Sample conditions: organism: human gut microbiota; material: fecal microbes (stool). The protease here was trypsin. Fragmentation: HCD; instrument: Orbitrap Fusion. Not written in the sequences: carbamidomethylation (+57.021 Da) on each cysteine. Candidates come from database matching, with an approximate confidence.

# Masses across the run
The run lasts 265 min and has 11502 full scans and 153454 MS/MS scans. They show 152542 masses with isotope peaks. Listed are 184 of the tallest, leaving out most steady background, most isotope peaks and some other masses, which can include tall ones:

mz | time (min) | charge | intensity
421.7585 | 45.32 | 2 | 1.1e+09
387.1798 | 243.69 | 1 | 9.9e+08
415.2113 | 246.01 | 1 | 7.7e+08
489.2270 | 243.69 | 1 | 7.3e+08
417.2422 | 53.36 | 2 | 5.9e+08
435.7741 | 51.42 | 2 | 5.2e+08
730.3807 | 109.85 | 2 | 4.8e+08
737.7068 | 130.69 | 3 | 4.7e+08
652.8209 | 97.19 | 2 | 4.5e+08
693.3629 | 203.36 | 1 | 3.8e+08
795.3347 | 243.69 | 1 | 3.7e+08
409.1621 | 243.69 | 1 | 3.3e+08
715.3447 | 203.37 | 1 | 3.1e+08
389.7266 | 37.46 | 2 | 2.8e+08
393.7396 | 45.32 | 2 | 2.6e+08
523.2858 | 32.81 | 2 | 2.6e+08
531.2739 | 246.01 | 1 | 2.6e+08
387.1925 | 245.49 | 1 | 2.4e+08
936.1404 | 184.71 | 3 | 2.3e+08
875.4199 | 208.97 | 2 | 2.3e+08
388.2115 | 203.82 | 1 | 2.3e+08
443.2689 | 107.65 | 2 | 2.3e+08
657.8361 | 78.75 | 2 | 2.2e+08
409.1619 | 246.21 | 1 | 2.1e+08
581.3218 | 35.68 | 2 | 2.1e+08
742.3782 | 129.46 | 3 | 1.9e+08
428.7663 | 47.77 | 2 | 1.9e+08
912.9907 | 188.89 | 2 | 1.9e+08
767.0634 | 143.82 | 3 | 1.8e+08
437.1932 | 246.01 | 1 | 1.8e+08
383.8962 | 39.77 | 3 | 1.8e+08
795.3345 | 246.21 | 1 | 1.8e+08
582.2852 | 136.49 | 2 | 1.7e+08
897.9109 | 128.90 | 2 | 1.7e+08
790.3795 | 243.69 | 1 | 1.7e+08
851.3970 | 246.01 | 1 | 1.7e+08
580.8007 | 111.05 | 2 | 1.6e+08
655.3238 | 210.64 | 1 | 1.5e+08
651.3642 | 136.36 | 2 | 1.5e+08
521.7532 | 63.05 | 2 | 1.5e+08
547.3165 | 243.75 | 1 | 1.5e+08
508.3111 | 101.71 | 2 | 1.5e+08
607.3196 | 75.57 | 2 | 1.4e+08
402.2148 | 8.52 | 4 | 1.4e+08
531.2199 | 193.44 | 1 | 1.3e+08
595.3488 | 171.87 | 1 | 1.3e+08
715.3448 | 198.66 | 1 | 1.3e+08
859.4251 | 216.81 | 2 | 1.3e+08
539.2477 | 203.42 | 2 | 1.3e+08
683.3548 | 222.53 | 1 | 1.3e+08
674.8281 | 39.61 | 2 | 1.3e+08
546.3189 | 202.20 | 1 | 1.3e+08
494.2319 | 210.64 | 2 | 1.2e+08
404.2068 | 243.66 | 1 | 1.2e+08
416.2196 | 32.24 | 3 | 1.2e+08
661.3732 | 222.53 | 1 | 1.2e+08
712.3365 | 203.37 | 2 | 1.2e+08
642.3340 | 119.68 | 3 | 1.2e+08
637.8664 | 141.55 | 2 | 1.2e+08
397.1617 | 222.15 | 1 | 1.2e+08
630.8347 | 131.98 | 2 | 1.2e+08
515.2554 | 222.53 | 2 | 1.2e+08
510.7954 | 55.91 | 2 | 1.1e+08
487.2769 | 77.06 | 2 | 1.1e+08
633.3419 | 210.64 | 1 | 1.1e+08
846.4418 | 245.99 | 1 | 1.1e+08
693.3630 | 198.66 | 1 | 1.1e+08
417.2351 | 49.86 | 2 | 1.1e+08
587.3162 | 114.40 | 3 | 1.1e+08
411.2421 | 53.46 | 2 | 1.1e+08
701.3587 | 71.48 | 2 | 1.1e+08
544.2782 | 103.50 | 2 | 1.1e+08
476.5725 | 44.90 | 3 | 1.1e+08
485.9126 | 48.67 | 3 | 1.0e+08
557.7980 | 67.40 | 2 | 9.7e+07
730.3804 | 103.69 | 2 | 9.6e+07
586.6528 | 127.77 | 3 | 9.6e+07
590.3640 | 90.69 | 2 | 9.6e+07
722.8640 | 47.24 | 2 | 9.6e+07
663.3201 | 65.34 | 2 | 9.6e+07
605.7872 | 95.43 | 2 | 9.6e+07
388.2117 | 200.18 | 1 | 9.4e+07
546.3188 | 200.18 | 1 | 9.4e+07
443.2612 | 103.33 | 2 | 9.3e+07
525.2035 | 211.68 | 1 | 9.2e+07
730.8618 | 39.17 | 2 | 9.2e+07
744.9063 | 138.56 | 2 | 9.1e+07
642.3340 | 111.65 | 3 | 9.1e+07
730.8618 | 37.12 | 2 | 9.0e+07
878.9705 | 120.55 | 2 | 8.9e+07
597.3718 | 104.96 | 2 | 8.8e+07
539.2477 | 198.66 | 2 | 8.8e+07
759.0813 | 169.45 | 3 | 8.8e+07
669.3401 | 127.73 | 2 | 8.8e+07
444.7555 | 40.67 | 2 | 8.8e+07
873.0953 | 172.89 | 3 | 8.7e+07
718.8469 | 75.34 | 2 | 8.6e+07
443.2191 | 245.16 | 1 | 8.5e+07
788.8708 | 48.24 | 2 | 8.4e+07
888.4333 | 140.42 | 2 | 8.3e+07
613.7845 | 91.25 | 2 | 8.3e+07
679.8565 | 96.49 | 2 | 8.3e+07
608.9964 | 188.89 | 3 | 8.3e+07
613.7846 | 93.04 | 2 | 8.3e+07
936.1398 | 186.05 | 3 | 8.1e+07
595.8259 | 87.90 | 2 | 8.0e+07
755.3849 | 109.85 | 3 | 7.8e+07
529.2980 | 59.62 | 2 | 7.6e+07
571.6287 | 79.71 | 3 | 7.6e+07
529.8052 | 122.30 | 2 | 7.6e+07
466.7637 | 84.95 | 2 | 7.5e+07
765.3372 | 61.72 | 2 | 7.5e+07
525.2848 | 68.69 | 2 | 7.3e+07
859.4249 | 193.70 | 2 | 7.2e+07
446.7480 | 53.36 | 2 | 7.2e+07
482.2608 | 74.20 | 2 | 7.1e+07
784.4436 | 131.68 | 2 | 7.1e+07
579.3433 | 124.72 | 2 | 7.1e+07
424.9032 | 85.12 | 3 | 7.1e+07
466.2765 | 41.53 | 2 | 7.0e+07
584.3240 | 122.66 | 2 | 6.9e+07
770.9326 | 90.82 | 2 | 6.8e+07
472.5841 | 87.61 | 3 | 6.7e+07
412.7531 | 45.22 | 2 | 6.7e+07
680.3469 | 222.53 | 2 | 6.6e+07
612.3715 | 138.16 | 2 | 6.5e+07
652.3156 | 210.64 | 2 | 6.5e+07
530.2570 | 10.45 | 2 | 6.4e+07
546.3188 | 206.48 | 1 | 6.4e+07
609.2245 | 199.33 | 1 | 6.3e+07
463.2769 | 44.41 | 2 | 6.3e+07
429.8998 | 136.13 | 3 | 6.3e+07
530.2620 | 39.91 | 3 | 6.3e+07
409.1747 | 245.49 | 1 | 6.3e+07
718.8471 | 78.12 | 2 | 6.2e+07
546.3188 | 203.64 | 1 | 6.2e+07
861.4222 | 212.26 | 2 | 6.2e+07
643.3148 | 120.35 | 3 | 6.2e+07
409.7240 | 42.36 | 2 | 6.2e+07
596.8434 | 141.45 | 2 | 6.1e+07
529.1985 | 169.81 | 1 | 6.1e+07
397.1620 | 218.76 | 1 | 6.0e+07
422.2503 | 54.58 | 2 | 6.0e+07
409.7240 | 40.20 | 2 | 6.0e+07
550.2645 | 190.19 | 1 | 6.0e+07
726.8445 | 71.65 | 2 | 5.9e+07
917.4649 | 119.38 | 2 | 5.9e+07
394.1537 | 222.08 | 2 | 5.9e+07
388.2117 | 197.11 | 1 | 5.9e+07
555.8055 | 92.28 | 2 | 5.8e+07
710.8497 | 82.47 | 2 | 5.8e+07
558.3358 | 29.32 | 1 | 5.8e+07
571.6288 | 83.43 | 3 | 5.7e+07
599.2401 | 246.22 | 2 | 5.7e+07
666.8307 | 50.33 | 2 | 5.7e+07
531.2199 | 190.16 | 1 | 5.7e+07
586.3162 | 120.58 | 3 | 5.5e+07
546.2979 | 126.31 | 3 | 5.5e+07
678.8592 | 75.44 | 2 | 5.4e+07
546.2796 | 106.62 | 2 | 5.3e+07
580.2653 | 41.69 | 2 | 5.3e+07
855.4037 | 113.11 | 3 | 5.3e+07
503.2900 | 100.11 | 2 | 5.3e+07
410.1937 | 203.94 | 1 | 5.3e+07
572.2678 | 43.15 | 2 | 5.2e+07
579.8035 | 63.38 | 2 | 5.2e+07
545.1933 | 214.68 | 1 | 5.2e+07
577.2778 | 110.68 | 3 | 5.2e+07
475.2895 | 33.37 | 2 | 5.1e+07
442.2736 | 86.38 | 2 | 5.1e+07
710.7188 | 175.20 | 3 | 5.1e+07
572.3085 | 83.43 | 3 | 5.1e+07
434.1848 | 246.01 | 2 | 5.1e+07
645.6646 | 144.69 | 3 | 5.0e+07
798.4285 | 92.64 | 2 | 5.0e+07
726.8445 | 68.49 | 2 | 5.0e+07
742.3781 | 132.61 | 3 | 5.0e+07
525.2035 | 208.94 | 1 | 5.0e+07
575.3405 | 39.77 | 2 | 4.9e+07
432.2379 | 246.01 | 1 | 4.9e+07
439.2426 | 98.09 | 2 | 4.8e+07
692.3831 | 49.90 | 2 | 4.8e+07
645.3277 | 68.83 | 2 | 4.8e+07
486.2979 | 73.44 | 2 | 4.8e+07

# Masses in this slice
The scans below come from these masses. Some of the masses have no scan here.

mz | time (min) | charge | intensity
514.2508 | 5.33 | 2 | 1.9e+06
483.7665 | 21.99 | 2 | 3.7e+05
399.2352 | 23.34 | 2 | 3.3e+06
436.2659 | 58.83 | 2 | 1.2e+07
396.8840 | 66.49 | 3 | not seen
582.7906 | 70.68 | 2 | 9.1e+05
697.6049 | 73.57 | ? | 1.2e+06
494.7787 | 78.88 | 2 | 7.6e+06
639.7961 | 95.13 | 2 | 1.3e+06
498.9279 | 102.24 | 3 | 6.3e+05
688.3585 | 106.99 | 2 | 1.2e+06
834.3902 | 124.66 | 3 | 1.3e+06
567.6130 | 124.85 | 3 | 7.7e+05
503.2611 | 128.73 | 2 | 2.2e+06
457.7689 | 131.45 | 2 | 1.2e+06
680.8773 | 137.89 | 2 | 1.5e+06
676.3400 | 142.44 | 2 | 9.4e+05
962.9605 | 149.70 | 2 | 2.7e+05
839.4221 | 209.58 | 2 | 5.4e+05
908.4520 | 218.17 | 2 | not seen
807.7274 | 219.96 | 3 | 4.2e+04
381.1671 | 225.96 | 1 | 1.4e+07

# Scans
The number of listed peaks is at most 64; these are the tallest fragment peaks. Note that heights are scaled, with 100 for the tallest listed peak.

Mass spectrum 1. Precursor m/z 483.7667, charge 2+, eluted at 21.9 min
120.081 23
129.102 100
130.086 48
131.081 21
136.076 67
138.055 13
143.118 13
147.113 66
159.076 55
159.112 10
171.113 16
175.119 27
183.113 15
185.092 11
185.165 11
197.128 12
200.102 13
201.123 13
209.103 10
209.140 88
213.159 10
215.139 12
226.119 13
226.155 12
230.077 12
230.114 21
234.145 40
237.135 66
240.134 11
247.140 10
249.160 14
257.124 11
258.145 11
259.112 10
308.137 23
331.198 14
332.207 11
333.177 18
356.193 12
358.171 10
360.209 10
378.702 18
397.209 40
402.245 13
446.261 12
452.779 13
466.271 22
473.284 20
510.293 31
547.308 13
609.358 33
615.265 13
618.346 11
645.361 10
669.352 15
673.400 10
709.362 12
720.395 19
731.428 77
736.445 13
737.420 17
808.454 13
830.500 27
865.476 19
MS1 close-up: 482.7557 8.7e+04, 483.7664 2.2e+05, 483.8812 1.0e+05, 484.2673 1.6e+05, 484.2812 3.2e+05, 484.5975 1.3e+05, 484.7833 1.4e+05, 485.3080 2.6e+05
Rank 1: TGAQVIYSK
Certainty: 0.99
Peak labels:
mz,ion
129.102,y1-H2O
136.076,immonium Y
147.113,y1
159.076,b2
130.086,y1-NH3
234.145,y2
397.209,y3
609.358,y5
510.293,y4
131.081,a2
230.114,b3
720.395,y6-NH3
865.476,y8
737.420,y6
808.454,y7
356.193,internal-GAQV
257.124,internal-GAQ
358.171,b4
360.209,y6-H2O²⁺
Looks chimeric with: HVLATLGEK, 2+, precursor 484.28. Ions: b2 237.135, y3 333.177, y4 446.261, y5 547.308, y6 618.346, y7 731.428, y8 830.500

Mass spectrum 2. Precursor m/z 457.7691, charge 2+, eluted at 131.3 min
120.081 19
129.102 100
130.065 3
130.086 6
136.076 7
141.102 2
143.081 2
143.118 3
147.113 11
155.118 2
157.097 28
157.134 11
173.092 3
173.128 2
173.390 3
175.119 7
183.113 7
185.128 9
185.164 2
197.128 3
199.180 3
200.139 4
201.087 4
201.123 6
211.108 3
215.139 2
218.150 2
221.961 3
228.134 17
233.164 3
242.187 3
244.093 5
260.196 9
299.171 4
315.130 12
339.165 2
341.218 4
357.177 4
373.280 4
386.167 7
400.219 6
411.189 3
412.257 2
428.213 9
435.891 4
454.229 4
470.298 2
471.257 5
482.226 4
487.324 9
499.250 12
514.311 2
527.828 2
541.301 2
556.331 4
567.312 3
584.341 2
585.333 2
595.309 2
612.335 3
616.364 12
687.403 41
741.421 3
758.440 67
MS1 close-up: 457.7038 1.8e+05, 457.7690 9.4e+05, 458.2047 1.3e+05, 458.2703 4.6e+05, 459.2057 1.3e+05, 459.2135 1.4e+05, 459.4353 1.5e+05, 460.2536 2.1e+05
Rank 1: [Carbamyl]-LAAENLLK
Certainty: 0.80
Close rivals: VQAENLLK (prob. 0.05)
Different peptides fit this precursor.
Peak labels under the best match:
mz,ion
129.102,a1
758.440,y7
687.403,y6
157.097,b1
228.134,b2
315.130,internal-AEN
616.364,y5
147.113,y1
487.324,y4
428.213,b4
260.196,y2
386.167,internal-AAEN
130.086,y1-NH3
400.219,a4
244.093,internal-EN
299.171,b3
357.177,internal-ENL
201.087,internal-AE
373.280,y3
200.139,a2
341.218,internal-NLL
173.092,internal-AE-CO
242.187,y2-H2O
143.081,internal-AA
470.298,y4-NH3
339.165,internal-ENL-H2O

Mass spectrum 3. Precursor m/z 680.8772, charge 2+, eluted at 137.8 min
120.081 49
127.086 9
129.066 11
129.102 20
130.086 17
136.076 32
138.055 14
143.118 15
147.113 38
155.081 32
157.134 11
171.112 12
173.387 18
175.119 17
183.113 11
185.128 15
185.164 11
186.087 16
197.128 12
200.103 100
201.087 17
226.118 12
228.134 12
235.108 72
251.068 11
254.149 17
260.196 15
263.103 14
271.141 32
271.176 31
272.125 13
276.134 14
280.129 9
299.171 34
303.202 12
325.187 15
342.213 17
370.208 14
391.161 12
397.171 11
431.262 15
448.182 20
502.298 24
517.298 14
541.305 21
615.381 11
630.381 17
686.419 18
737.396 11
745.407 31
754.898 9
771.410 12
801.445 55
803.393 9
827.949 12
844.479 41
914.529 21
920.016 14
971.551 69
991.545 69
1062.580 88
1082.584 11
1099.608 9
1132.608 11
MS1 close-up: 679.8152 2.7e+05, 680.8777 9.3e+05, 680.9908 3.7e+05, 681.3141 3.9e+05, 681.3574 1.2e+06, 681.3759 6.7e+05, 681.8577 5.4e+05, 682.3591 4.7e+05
Rank 1: GAAVAFVDIQELK
Certainty: 0.99
Peak labels:
mz,ion
200.103,b3
1062.580,y9
991.545,y8
120.081,immonium F
844.479,y7
147.113,y1
299.171,b4
271.176,a4
745.407,y6
129.102,y1-H2O
130.086,y1-NH3
630.381,y5
342.213,a5
260.196,y2
517.298,y4
370.208,b5
129.066,b2

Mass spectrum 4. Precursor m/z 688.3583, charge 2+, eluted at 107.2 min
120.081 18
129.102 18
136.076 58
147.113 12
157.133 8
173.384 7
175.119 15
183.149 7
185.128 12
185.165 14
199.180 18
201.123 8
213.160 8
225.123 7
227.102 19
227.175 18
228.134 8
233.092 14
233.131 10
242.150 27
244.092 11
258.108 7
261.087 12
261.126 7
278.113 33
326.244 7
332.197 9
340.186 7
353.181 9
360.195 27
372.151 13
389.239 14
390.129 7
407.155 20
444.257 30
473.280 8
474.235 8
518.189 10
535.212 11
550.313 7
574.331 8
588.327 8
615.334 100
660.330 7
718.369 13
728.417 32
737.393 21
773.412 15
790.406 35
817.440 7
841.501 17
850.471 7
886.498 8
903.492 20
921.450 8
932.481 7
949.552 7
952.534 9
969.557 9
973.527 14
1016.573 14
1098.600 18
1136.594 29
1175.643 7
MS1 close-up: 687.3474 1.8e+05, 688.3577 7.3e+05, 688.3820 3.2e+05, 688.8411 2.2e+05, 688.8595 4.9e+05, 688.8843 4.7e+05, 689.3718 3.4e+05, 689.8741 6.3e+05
Rank 1: YNEQIIPELEK
Certainty: 0.99
Peak labels:
mz,ion
615.334,y5
136.076,immonium Y
278.113,b2
728.417,y6
407.155,b3
1098.600,y9
129.102,y1-H2O
841.501,y7
389.239,y3
372.151,internal-NEQ
147.113,y1
261.087,b2-NH3
535.212,b4
518.189,b4-NH3
969.557,y8
952.534,y8-NH3
390.129,b3-NH3
340.186,internal-IPE

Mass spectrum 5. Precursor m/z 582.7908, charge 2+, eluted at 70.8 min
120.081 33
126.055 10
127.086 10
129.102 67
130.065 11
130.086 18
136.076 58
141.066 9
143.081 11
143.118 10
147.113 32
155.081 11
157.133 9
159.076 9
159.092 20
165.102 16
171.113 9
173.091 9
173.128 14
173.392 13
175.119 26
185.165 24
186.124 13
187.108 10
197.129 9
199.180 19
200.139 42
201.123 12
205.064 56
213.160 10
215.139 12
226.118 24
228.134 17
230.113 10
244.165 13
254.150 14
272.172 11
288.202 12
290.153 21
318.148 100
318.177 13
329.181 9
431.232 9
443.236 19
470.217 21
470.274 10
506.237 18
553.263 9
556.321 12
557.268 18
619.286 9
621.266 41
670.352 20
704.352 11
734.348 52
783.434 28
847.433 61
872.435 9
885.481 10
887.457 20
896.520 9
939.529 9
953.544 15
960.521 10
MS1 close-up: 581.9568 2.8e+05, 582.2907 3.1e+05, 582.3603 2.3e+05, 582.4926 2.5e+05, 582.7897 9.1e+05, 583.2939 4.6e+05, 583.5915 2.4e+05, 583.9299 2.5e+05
Rank 1: M[Oxidation]GLILDM[Oxidation]SPR
Certainty: 0.50
Close rivals: M[Oxidation]GLLLDM[Oxidation]SPR (prob. 0.50)
The I/L forms fit the peaks equally well.
Peak labels under the best match:
mz,ion
318.148,b3
847.433,y7
205.064,b2
734.348,y6
621.266,y5
783.434,y7-CH4SO
175.119,y1
290.153,a3
670.352,y6-CH4SO
506.237,y4
557.268,y5-CH4SO
953.544,y9-CH4SO
254.150,b3-CH4SO
272.172,y2
960.521,y8
141.066,b2-CH4SO
431.232,b4
896.520,y8-CH4SO

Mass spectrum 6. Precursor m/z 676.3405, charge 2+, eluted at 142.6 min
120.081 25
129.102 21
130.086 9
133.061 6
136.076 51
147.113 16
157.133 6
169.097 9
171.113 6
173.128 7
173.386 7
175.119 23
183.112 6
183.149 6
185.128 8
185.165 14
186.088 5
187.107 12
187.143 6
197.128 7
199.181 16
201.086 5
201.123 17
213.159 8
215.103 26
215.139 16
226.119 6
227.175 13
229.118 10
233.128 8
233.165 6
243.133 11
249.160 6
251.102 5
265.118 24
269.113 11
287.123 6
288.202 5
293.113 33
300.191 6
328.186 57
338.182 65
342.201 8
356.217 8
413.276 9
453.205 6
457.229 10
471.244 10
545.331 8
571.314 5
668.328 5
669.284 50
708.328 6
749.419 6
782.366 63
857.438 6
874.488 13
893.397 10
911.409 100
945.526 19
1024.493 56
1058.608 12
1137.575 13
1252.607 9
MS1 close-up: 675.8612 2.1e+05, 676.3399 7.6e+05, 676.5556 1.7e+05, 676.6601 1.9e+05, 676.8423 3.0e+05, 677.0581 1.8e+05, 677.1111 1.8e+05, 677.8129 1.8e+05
Rank 1: unknown

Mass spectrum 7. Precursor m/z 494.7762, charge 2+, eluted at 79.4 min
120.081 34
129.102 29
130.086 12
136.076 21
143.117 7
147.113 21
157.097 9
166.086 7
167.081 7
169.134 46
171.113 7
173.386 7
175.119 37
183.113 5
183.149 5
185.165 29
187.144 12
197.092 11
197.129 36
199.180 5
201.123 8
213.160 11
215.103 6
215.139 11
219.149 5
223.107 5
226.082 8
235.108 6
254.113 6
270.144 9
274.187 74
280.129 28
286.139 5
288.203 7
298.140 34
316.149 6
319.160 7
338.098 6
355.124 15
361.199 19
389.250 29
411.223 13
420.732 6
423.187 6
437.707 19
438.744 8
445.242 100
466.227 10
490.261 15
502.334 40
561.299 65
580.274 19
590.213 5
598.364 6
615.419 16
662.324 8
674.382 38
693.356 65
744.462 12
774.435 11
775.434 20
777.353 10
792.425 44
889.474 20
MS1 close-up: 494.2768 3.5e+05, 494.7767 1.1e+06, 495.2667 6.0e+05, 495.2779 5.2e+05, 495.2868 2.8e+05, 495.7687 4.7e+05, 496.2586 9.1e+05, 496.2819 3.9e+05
Rank 1: VPVINFGDK
Certainty: 0.99
Peak labels:
mz,ion
445.242,y8²⁺
693.356,y6
169.134,a2
792.425,y7
197.129,b2
120.081,immonium F
129.102,y1-H2O
147.113,y1
889.474,y8
580.274,y5
130.086,y1-NH3
466.227,y4
319.160,y3

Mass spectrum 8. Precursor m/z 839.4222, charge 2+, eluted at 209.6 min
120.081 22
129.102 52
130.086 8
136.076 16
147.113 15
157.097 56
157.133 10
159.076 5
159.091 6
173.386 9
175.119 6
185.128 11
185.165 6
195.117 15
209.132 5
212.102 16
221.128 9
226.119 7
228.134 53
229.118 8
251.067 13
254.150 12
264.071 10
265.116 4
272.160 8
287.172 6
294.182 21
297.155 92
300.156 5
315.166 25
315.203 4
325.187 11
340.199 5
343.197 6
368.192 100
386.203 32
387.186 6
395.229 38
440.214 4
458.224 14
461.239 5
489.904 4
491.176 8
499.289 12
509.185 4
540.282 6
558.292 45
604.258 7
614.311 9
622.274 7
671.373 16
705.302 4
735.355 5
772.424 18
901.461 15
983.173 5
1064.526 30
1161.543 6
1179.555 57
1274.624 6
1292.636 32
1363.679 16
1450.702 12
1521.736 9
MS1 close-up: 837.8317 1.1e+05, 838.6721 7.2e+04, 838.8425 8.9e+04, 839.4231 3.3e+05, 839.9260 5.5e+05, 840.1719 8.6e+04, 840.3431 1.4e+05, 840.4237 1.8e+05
Rank 1: [Carbamyl]-LASALDYETLYTFK
Certainty: 0.90
Peak labels:
mz,ion
368.192,b4-H2O
297.155,b3-H2O
1179.555,y9
157.097,b1
228.134,b2
129.102,a1
558.292,y4
395.229,y3
1292.636,y10
386.203,b4
1064.526,y8
315.166,b3
120.081,immonium F
294.182,y2
772.424,y6
671.373,y5
1363.679,y11
136.076,immonium Y
147.113,y1
901.461,y7
499.289,b5
254.150,internal-SAL-H2O
1450.702,y12
185.128,internal-AL
157.133,internal-AL-CO
614.311,b6
1521.736,y13
229.118,internal-LD
272.160,internal-SAL
130.086,y1-NH3
287.172,a3
343.197,internal-ASAL
387.186,internal-SALD
1161.543,y9-H2O
1274.624,y10-H2O
540.282,y4-H2O
300.156,internal-ALD
159.076,internal-AS
509.185,internal-DYET
265.116,internal-YT

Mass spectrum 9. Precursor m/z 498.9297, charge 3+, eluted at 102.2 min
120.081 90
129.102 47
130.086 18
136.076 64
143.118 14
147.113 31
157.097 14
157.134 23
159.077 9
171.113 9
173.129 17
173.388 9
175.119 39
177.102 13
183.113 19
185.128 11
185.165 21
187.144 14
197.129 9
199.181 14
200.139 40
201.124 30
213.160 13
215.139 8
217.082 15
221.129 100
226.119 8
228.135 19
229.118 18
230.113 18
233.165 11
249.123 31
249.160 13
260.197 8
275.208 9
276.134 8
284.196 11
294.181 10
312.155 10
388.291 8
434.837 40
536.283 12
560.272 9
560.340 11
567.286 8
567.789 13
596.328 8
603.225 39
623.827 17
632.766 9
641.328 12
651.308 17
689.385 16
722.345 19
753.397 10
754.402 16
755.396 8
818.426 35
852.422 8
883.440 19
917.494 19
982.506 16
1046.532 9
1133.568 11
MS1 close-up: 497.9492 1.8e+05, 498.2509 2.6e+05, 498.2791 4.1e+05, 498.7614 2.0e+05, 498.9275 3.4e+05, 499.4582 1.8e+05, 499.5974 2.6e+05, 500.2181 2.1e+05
Rank 1: TFLSEVEEGDLKK
Certainty: 0.99
Peak labels:
mz,ion
221.129,a2
120.081,immonium F
129.102,y1-H2O
818.426,y7
249.123,b2
147.113,y1
917.494,y8
130.086,y1-NH3
623.827,y11²⁺
689.385,y6
560.340,y5
1133.568,y10
560.272,b5-H2O
275.208,y2
1046.532,y9
567.286,y10²⁺
388.291,y3

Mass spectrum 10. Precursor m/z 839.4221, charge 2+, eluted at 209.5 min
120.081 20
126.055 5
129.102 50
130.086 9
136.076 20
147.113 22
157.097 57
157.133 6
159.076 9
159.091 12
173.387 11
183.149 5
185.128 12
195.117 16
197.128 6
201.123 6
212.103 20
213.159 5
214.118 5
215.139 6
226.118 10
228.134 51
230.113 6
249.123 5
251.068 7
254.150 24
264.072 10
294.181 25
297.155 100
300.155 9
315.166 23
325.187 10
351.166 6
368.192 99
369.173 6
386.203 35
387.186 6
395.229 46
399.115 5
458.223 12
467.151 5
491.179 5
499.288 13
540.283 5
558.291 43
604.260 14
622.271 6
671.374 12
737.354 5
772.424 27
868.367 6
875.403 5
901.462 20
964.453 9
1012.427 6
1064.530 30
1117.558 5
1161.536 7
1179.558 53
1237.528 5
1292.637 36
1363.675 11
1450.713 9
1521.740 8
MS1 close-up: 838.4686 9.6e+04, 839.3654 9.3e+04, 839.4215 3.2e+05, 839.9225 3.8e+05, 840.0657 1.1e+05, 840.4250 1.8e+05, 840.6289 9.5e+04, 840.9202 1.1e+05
Same precursor as scan 8 and at about the same time. Shared peaks include scan 8's y6, y7, y8, y9, y10, y11, y12 and y13.
Rank 1: [Carbamyl]-LASALDYETLYTFK
Certainty: 0.90
Peak labels:
mz,ion
297.155,b3-H2O
368.192,b4-H2O
157.097,b1
1179.558,y9
228.134,b2
129.102,a1
395.229,y3
558.291,y4
1292.637,y10
386.203,b4
1064.530,y8
772.424,y6
294.181,y2
315.166,b3
147.113,y1
136.076,immonium Y
120.081,immonium F
901.462,y7
212.103,internal-ASA-H2O
499.288,b5
185.128,internal-AL
671.374,y5
1363.675,y11
159.076,internal-AS
130.086,y1-NH3
1450.713,y12
300.155,internal-ALD
1521.740,y13
1161.536,y9-H2O
230.113,internal-ASA
215.139,internal-TL
387.186,internal-SALD
157.133,internal-AL-CO
197.128,internal-TL-H2O
249.123,internal-TF
540.283,y4-H2O

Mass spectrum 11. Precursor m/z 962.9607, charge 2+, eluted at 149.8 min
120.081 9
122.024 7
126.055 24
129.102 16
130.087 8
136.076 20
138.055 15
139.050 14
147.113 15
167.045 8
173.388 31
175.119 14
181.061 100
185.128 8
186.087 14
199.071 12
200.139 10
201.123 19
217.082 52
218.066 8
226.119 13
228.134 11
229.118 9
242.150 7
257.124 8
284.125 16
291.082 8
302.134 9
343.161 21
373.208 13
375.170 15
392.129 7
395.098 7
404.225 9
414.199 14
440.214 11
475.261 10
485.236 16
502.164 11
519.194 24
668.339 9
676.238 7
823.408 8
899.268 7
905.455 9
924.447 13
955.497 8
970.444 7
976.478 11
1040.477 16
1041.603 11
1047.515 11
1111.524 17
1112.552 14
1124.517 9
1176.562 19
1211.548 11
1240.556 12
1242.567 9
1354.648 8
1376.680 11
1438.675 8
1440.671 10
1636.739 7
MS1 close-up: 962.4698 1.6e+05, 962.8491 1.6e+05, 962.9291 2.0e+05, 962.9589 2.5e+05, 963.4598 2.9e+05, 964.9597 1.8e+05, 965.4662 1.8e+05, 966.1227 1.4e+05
Rank 1: DLNAASIEAAM[Oxidation]SM[Oxidation]IAGTAR
Certainty: 0.50
Close rivals: DLNAASLEAAM[Oxidation]SM[Oxidation]IAGTAR (prob. 0.50)
The I/L forms fit the peaks equally well.
Peak labels under the best match:
mz,ion
343.161,b3
1176.562,y12-CH4SO
201.123,a2
1111.524,y11
485.236,b5
1040.477,y10
414.199,b4
175.119,y1
1240.556,y12
1376.680,y14-CH4SO
475.261,y5
1440.671,y14
404.225,y4
229.118,b2
905.455,y18²⁺

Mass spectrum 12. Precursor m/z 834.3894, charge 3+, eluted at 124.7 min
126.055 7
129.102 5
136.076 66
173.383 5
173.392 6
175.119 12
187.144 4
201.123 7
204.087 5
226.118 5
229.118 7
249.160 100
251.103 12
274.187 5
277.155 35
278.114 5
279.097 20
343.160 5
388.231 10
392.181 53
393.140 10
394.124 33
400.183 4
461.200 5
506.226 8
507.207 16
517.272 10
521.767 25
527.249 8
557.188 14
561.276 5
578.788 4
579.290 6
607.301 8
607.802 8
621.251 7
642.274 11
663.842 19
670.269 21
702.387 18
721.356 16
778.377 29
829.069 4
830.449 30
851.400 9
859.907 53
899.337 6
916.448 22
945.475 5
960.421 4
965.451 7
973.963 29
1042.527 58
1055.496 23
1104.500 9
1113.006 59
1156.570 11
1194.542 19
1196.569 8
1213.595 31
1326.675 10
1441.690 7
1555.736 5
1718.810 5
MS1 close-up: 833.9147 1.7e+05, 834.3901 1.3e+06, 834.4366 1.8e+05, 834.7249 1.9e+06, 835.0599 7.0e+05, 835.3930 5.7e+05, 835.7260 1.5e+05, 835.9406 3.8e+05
Rank 1: IYDYDIYNDLGNPDQGKENVR
Certainty: 0.99
Peak labels:
mz,ion
249.160,a2
136.076,immonium Y
1113.006,y19²⁺
1042.527,y9
392.181,b3
859.907,y15²⁺
277.155,b2
394.124,internal-DYD
1213.595,y11
830.449,y7
973.963,y17²⁺
778.377,y14²⁺
521.767,y9²⁺
1055.496,y18²⁺
916.448,y16²⁺
670.269,b5
279.097,internal-YD
1194.542,y20²⁺
663.842,y12²⁺
702.387,y6
507.207,internal-DYDI
721.356,y13²⁺
557.188,internal-YDYD
175.119,y1
251.103,internal-YD-CO
1156.570,y10
642.274,a5
388.231,y3
1326.675,y12
393.140,internal-YND
517.272,y4
851.400,y15-NH3²⁺
1104.500,y19-NH3²⁺
607.802,y11²⁺ iso1
607.301,y11²⁺
1196.569,y11-NH3
506.226,internal-DIYN
1441.690,y13
201.123,internal-DI-CO
965.451,y17-NH3²⁺
229.118,internal-DI
579.290,y10²⁺ iso1
343.160,internal-NDL
274.187,y2
1718.810,y15
278.114,internal-YN
945.475,y8
1555.736,y14
400.183,internal-NDLG
578.788,y10²⁺

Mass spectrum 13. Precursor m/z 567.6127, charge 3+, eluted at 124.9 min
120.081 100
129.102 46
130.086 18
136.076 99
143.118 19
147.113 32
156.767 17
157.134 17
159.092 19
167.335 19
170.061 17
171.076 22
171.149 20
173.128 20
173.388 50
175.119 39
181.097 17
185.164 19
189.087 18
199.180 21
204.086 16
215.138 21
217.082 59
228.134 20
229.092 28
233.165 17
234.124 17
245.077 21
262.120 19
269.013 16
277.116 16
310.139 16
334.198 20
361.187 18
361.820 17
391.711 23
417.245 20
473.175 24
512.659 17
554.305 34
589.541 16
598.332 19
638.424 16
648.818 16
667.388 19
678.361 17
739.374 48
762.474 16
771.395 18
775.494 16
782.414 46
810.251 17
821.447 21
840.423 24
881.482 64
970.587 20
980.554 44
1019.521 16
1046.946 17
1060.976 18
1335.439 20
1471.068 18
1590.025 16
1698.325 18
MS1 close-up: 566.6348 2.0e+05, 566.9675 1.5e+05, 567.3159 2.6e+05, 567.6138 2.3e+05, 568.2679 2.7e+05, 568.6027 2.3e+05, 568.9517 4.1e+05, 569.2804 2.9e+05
Rank 1: TDENNFVVDLHLER
Certainty: 0.99
Peak labels:
mz,ion
120.081,immonium F
881.482,y7
217.082,b2
782.414,y6
980.554,y8
175.119,y1
554.305,y4
391.711,y6²⁺
334.198,y5²⁺
417.245,y3
667.388,y5
189.087,a2
361.187,internal-NFV
678.361,y11²⁺

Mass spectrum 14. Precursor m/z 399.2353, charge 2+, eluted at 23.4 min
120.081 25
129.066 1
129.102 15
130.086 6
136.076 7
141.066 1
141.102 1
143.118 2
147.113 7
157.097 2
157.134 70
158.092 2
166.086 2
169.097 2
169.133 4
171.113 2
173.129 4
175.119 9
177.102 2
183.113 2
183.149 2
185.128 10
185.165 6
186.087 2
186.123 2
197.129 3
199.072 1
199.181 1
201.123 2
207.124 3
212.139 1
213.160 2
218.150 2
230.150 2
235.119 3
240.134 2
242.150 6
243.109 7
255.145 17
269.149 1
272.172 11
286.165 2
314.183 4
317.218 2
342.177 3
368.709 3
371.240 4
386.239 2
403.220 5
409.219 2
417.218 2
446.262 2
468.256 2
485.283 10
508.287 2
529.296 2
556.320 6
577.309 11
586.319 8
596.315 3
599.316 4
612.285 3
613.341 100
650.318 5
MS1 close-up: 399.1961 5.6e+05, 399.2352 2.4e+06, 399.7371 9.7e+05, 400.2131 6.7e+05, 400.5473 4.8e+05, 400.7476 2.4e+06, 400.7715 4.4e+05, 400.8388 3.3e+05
Rank 1: AIGANVPR
Certainty: 0.99
Peak labels:
mz,ion
613.341,y6
157.134,a2
255.145,y2-NH3
272.172,y2
185.128,b2
485.283,y4
175.119,y1
243.109,internal-GAN
242.150,b3
556.320,y5
169.133,internal-VP-CO
371.240,y3
197.129,internal-VP
342.177,internal-GANV
596.315,y6-NH3
508.287,b6-H2O
409.219,b5-H2O
171.113,internal-IG
158.092,y1-NH3
143.118,internal-IG-CO
468.256,y4-NH3
186.087,internal-AN
129.066,internal-GA

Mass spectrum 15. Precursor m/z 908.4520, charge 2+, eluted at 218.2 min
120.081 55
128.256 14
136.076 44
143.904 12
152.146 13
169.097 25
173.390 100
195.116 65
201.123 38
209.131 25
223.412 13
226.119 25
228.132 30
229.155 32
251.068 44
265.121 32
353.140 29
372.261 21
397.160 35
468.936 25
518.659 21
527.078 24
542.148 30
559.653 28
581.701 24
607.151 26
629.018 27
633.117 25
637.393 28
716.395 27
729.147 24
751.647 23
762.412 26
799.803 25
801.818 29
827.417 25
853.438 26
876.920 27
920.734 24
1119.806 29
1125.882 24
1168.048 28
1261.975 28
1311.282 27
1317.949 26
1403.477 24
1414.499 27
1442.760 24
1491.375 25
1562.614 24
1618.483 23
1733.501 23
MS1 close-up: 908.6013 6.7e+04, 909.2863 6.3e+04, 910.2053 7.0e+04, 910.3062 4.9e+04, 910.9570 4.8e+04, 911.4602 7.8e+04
Rank 1: no confident match

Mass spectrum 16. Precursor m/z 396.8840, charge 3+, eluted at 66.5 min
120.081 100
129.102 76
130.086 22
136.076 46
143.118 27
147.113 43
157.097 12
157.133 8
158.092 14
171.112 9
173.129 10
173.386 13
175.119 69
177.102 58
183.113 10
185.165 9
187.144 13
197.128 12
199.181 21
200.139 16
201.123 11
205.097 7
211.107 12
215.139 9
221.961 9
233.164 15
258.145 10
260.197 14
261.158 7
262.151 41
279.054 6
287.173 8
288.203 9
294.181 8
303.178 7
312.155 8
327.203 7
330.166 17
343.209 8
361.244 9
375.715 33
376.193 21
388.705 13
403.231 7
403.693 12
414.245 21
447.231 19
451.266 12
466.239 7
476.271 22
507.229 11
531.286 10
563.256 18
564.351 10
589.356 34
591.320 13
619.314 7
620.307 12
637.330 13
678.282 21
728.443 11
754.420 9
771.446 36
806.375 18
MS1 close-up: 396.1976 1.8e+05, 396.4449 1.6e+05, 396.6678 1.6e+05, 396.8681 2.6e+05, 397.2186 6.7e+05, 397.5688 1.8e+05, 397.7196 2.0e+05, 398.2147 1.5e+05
Rank 1: VGIIKDWDSR
Certainty: 0.99
Peak labels:
mz,ion
129.102,a2
175.119,y1
262.151,y2
678.282,y5
806.375,y6
563.256,y4
158.092,y1-NH3
157.097,b2
403.693,y6²⁺

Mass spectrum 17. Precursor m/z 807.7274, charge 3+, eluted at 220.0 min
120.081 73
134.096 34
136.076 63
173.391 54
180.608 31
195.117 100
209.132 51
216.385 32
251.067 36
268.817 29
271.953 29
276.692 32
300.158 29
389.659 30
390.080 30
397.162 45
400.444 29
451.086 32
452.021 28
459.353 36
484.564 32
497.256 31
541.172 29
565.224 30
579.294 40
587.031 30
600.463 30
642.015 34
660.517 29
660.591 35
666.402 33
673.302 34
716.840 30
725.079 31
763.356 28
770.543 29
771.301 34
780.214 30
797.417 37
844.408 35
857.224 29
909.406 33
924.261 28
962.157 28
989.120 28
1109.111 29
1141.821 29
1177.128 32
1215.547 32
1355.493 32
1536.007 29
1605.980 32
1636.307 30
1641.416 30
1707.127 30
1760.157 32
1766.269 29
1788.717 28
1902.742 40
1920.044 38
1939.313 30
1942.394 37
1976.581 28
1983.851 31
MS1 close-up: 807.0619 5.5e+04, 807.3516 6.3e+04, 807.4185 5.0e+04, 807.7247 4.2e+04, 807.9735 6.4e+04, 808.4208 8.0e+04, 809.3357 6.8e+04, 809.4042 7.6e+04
Rank 1: not identified

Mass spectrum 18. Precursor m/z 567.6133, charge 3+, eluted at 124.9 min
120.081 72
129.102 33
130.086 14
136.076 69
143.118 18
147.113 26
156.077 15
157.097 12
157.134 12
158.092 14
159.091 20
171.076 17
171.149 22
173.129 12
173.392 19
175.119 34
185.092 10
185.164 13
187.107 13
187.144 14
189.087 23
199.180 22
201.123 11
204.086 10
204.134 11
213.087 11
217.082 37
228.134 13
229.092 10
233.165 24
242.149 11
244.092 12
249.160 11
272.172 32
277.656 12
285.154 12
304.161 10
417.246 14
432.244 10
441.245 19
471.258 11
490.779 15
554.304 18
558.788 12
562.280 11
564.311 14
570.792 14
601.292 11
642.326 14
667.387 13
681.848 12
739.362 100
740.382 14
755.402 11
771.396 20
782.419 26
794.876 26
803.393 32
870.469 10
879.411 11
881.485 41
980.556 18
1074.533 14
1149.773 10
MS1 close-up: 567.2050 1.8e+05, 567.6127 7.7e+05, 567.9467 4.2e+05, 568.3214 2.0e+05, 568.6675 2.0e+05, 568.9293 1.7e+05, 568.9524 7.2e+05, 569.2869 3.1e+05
The same precursor as scan 13 and at about the same time. Shared peaks include scan 13's b2, y1, y3, y4, y5, y6, y7 and y8.
Rank 1: TDENNFVVDLHLER
Certainty: 0.99
Peak labels:
mz,ion
120.081,immonium F
881.485,y7
217.082,b2
175.119,y1
782.419,y6
189.087,a2
441.245,y7²⁺
554.304,y4
980.556,y8
490.779,y8²⁺
564.311,y9²⁺
158.092,y1-NH3
417.246,y3
667.387,y5
277.656,y4²⁺
304.161,y2
432.244,y7-H2O²⁺

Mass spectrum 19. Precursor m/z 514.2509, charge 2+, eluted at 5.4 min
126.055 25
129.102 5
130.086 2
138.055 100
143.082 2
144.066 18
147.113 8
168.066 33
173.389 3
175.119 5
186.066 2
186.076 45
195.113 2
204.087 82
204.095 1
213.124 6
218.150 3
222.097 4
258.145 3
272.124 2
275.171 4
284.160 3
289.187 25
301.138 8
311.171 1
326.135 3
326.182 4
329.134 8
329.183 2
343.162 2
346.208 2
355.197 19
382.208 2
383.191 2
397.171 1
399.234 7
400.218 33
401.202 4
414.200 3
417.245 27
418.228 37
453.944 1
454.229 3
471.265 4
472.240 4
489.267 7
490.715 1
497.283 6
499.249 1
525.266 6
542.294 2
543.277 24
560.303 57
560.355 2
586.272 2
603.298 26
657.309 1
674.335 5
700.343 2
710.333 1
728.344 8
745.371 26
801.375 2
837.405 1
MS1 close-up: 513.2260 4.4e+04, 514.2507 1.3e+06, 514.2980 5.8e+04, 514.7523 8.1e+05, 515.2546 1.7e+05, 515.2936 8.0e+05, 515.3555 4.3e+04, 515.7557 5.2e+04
Rank 1: none found

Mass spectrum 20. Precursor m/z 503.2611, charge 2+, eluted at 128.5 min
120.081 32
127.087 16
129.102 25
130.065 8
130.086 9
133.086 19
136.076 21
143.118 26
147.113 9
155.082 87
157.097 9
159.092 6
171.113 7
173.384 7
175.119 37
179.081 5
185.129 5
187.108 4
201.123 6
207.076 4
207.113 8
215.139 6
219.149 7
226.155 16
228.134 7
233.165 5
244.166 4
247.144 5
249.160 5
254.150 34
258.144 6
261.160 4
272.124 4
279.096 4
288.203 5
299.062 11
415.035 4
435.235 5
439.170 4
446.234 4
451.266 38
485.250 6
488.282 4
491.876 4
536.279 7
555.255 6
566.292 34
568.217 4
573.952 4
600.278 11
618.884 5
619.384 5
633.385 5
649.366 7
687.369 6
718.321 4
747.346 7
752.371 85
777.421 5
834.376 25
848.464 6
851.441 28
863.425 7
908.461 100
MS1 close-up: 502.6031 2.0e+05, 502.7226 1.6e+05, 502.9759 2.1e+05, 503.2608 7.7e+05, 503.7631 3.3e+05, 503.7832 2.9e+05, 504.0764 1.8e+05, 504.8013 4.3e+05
Rank 1: PGVWDYIR
Certainty: 0.99
Peak labels:
mz,ion
908.461,y7
155.082,b2
752.371,y5
451.266,y3
175.119,y1
254.150,b3
566.292,y4
851.441,y6
129.102,internal-GV-CO
136.076,immonium Y
226.155,a3
127.087,a2
157.097,internal-GV
555.255,b5
159.092,immonium W
288.203,y2
279.096,internal-DY
718.321,b6

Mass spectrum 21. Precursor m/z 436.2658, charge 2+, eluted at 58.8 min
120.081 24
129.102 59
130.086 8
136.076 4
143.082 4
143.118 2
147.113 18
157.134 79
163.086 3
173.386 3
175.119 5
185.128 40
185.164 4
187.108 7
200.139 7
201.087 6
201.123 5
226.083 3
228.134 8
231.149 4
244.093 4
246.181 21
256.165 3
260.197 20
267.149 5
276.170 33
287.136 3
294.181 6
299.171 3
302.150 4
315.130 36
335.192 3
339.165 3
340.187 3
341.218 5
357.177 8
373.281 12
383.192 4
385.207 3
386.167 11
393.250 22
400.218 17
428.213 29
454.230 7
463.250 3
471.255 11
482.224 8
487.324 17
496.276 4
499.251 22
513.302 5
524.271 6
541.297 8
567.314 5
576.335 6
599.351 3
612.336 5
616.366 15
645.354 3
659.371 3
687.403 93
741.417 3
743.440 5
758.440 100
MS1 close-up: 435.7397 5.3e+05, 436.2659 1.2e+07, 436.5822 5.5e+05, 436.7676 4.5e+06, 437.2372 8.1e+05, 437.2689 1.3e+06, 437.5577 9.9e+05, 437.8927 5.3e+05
Rank 1: LAAENLLK
Certainty: 0.95
Peak labels:
mz,ion
758.440,y7
687.403,y6
157.134,a2
129.102,y1-H2O
185.128,b2
315.130,internal-AEN
428.213,internal-AENL
499.251,b5
260.197,y2
147.113,y1
487.324,y4
616.366,y5
373.281,y3
471.255,a5
386.167,internal-AAEN
357.177,internal-ENL
482.224,b5-NH3
130.086,y1-NH3
228.134,internal-NL
200.139,internal-NL-CO
201.087,internal-AE
612.336,b6
341.218,internal-NLL
244.093,internal-EN
143.082,internal-AA
226.083,internal-EN-H2O
385.207,b4
339.165,internal-ENL-H2O
256.165,b3
741.417,y7-NH3

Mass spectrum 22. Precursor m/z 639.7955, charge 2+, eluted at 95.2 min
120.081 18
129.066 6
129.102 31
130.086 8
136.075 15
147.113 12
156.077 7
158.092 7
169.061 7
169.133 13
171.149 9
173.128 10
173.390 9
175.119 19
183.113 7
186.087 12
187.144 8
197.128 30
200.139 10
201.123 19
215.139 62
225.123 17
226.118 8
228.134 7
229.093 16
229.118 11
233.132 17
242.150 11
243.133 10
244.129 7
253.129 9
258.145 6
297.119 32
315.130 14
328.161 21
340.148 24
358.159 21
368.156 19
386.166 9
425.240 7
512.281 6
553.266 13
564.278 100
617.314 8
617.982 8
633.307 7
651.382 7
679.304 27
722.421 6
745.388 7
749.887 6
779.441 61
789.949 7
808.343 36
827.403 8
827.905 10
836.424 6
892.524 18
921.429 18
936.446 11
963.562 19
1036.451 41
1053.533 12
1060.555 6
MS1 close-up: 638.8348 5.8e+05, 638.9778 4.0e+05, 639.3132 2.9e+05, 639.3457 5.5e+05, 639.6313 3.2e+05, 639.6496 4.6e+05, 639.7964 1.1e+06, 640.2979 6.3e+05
Rank 1: EIDLEDPYER
Certainty: 0.99
Peak labels:
mz,ion
564.278,y4
215.139,a2
1036.451,y8
808.343,y6
679.304,y5
340.148,b3-H2O
358.159,b3
175.119,y1
921.429,y7
225.123,b2-H2O
136.075,immonium Y
243.133,b2
158.092,y1-NH3

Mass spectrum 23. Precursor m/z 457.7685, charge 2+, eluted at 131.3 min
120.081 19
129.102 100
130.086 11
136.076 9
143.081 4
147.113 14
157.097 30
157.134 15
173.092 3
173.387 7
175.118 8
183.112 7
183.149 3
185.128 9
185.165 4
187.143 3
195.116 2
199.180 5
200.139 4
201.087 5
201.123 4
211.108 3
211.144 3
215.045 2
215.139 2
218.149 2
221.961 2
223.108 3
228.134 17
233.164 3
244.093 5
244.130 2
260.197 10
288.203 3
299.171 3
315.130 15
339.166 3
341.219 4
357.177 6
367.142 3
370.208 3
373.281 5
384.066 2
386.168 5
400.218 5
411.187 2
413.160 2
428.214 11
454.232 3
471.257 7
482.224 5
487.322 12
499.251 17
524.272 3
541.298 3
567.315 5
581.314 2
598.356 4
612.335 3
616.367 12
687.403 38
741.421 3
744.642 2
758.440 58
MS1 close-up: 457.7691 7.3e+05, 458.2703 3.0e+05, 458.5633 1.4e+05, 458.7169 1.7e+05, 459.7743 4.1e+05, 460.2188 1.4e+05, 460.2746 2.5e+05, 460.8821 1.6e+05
Relative to scan 21, this peptide measures about 43.01 Da heavier. The peaks in common include scan 21's y1, y2, y3, y4, y5, y6 and y7. Moved by the same mass: that scan's b2 to 228.134, b3 to 299.171, b4 to 428.214.
Rank 1: [Carbamyl]-LAAENLLK
Certainty: 0.75
Close rivals: VQAENLLK (prob. 0.10)
Different peptides fit this precursor.
Peak labels under the best match:
mz,ion
129.102,a1
758.440,y7
687.403,y6
157.097,b1
228.134,b2
315.130,internal-AEN
147.113,y1
487.322,y4
616.367,y5
130.086,y1-NH3
428.214,b4
260.197,y2
357.177,internal-ENL
373.281,y3
400.218,a4
201.087,internal-AE
386.168,internal-AAEN
244.093,internal-EN
200.139,a2
143.081,internal-AA
598.356,y5-H2O
341.219,internal-NLL
339.166,internal-ENL-H2O
299.171,b3
741.421,y7-NH3
173.092,internal-AE-CO

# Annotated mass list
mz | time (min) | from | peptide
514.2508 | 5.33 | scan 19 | no label
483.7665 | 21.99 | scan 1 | TGAQVIYSK
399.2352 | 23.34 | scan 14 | AIGANVPR
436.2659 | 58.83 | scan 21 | LAAENLLK
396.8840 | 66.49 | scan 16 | VGIIKDWDSR
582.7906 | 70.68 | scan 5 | M[Oxidation]GLILDM[Oxidation]SPR (I or L uncertain)
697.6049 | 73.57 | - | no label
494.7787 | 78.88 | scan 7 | VPVINFGDK
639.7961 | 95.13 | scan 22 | EIDLEDPYER
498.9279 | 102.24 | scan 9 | TFLSEVEEGDLKK
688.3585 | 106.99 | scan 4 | YNEQIIPELEK
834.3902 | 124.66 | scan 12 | IYDYDIYNDLGNPDQGKENVR
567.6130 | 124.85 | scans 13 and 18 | TDENNFVVDLHLER
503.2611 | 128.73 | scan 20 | PGVWDYIR
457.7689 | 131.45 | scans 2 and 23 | [Carbamyl]-LAAENLLK (uncertain)
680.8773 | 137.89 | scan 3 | GAAVAFVDIQELK
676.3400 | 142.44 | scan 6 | no label
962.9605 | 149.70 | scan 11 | DLNAASIEAAM[Oxidation]SM[Oxidation]IAGTAR (I or L uncertain)
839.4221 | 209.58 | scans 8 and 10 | [Carbamyl]-LASALDYETLYTFK
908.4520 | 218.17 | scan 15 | no label
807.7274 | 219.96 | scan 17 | no label
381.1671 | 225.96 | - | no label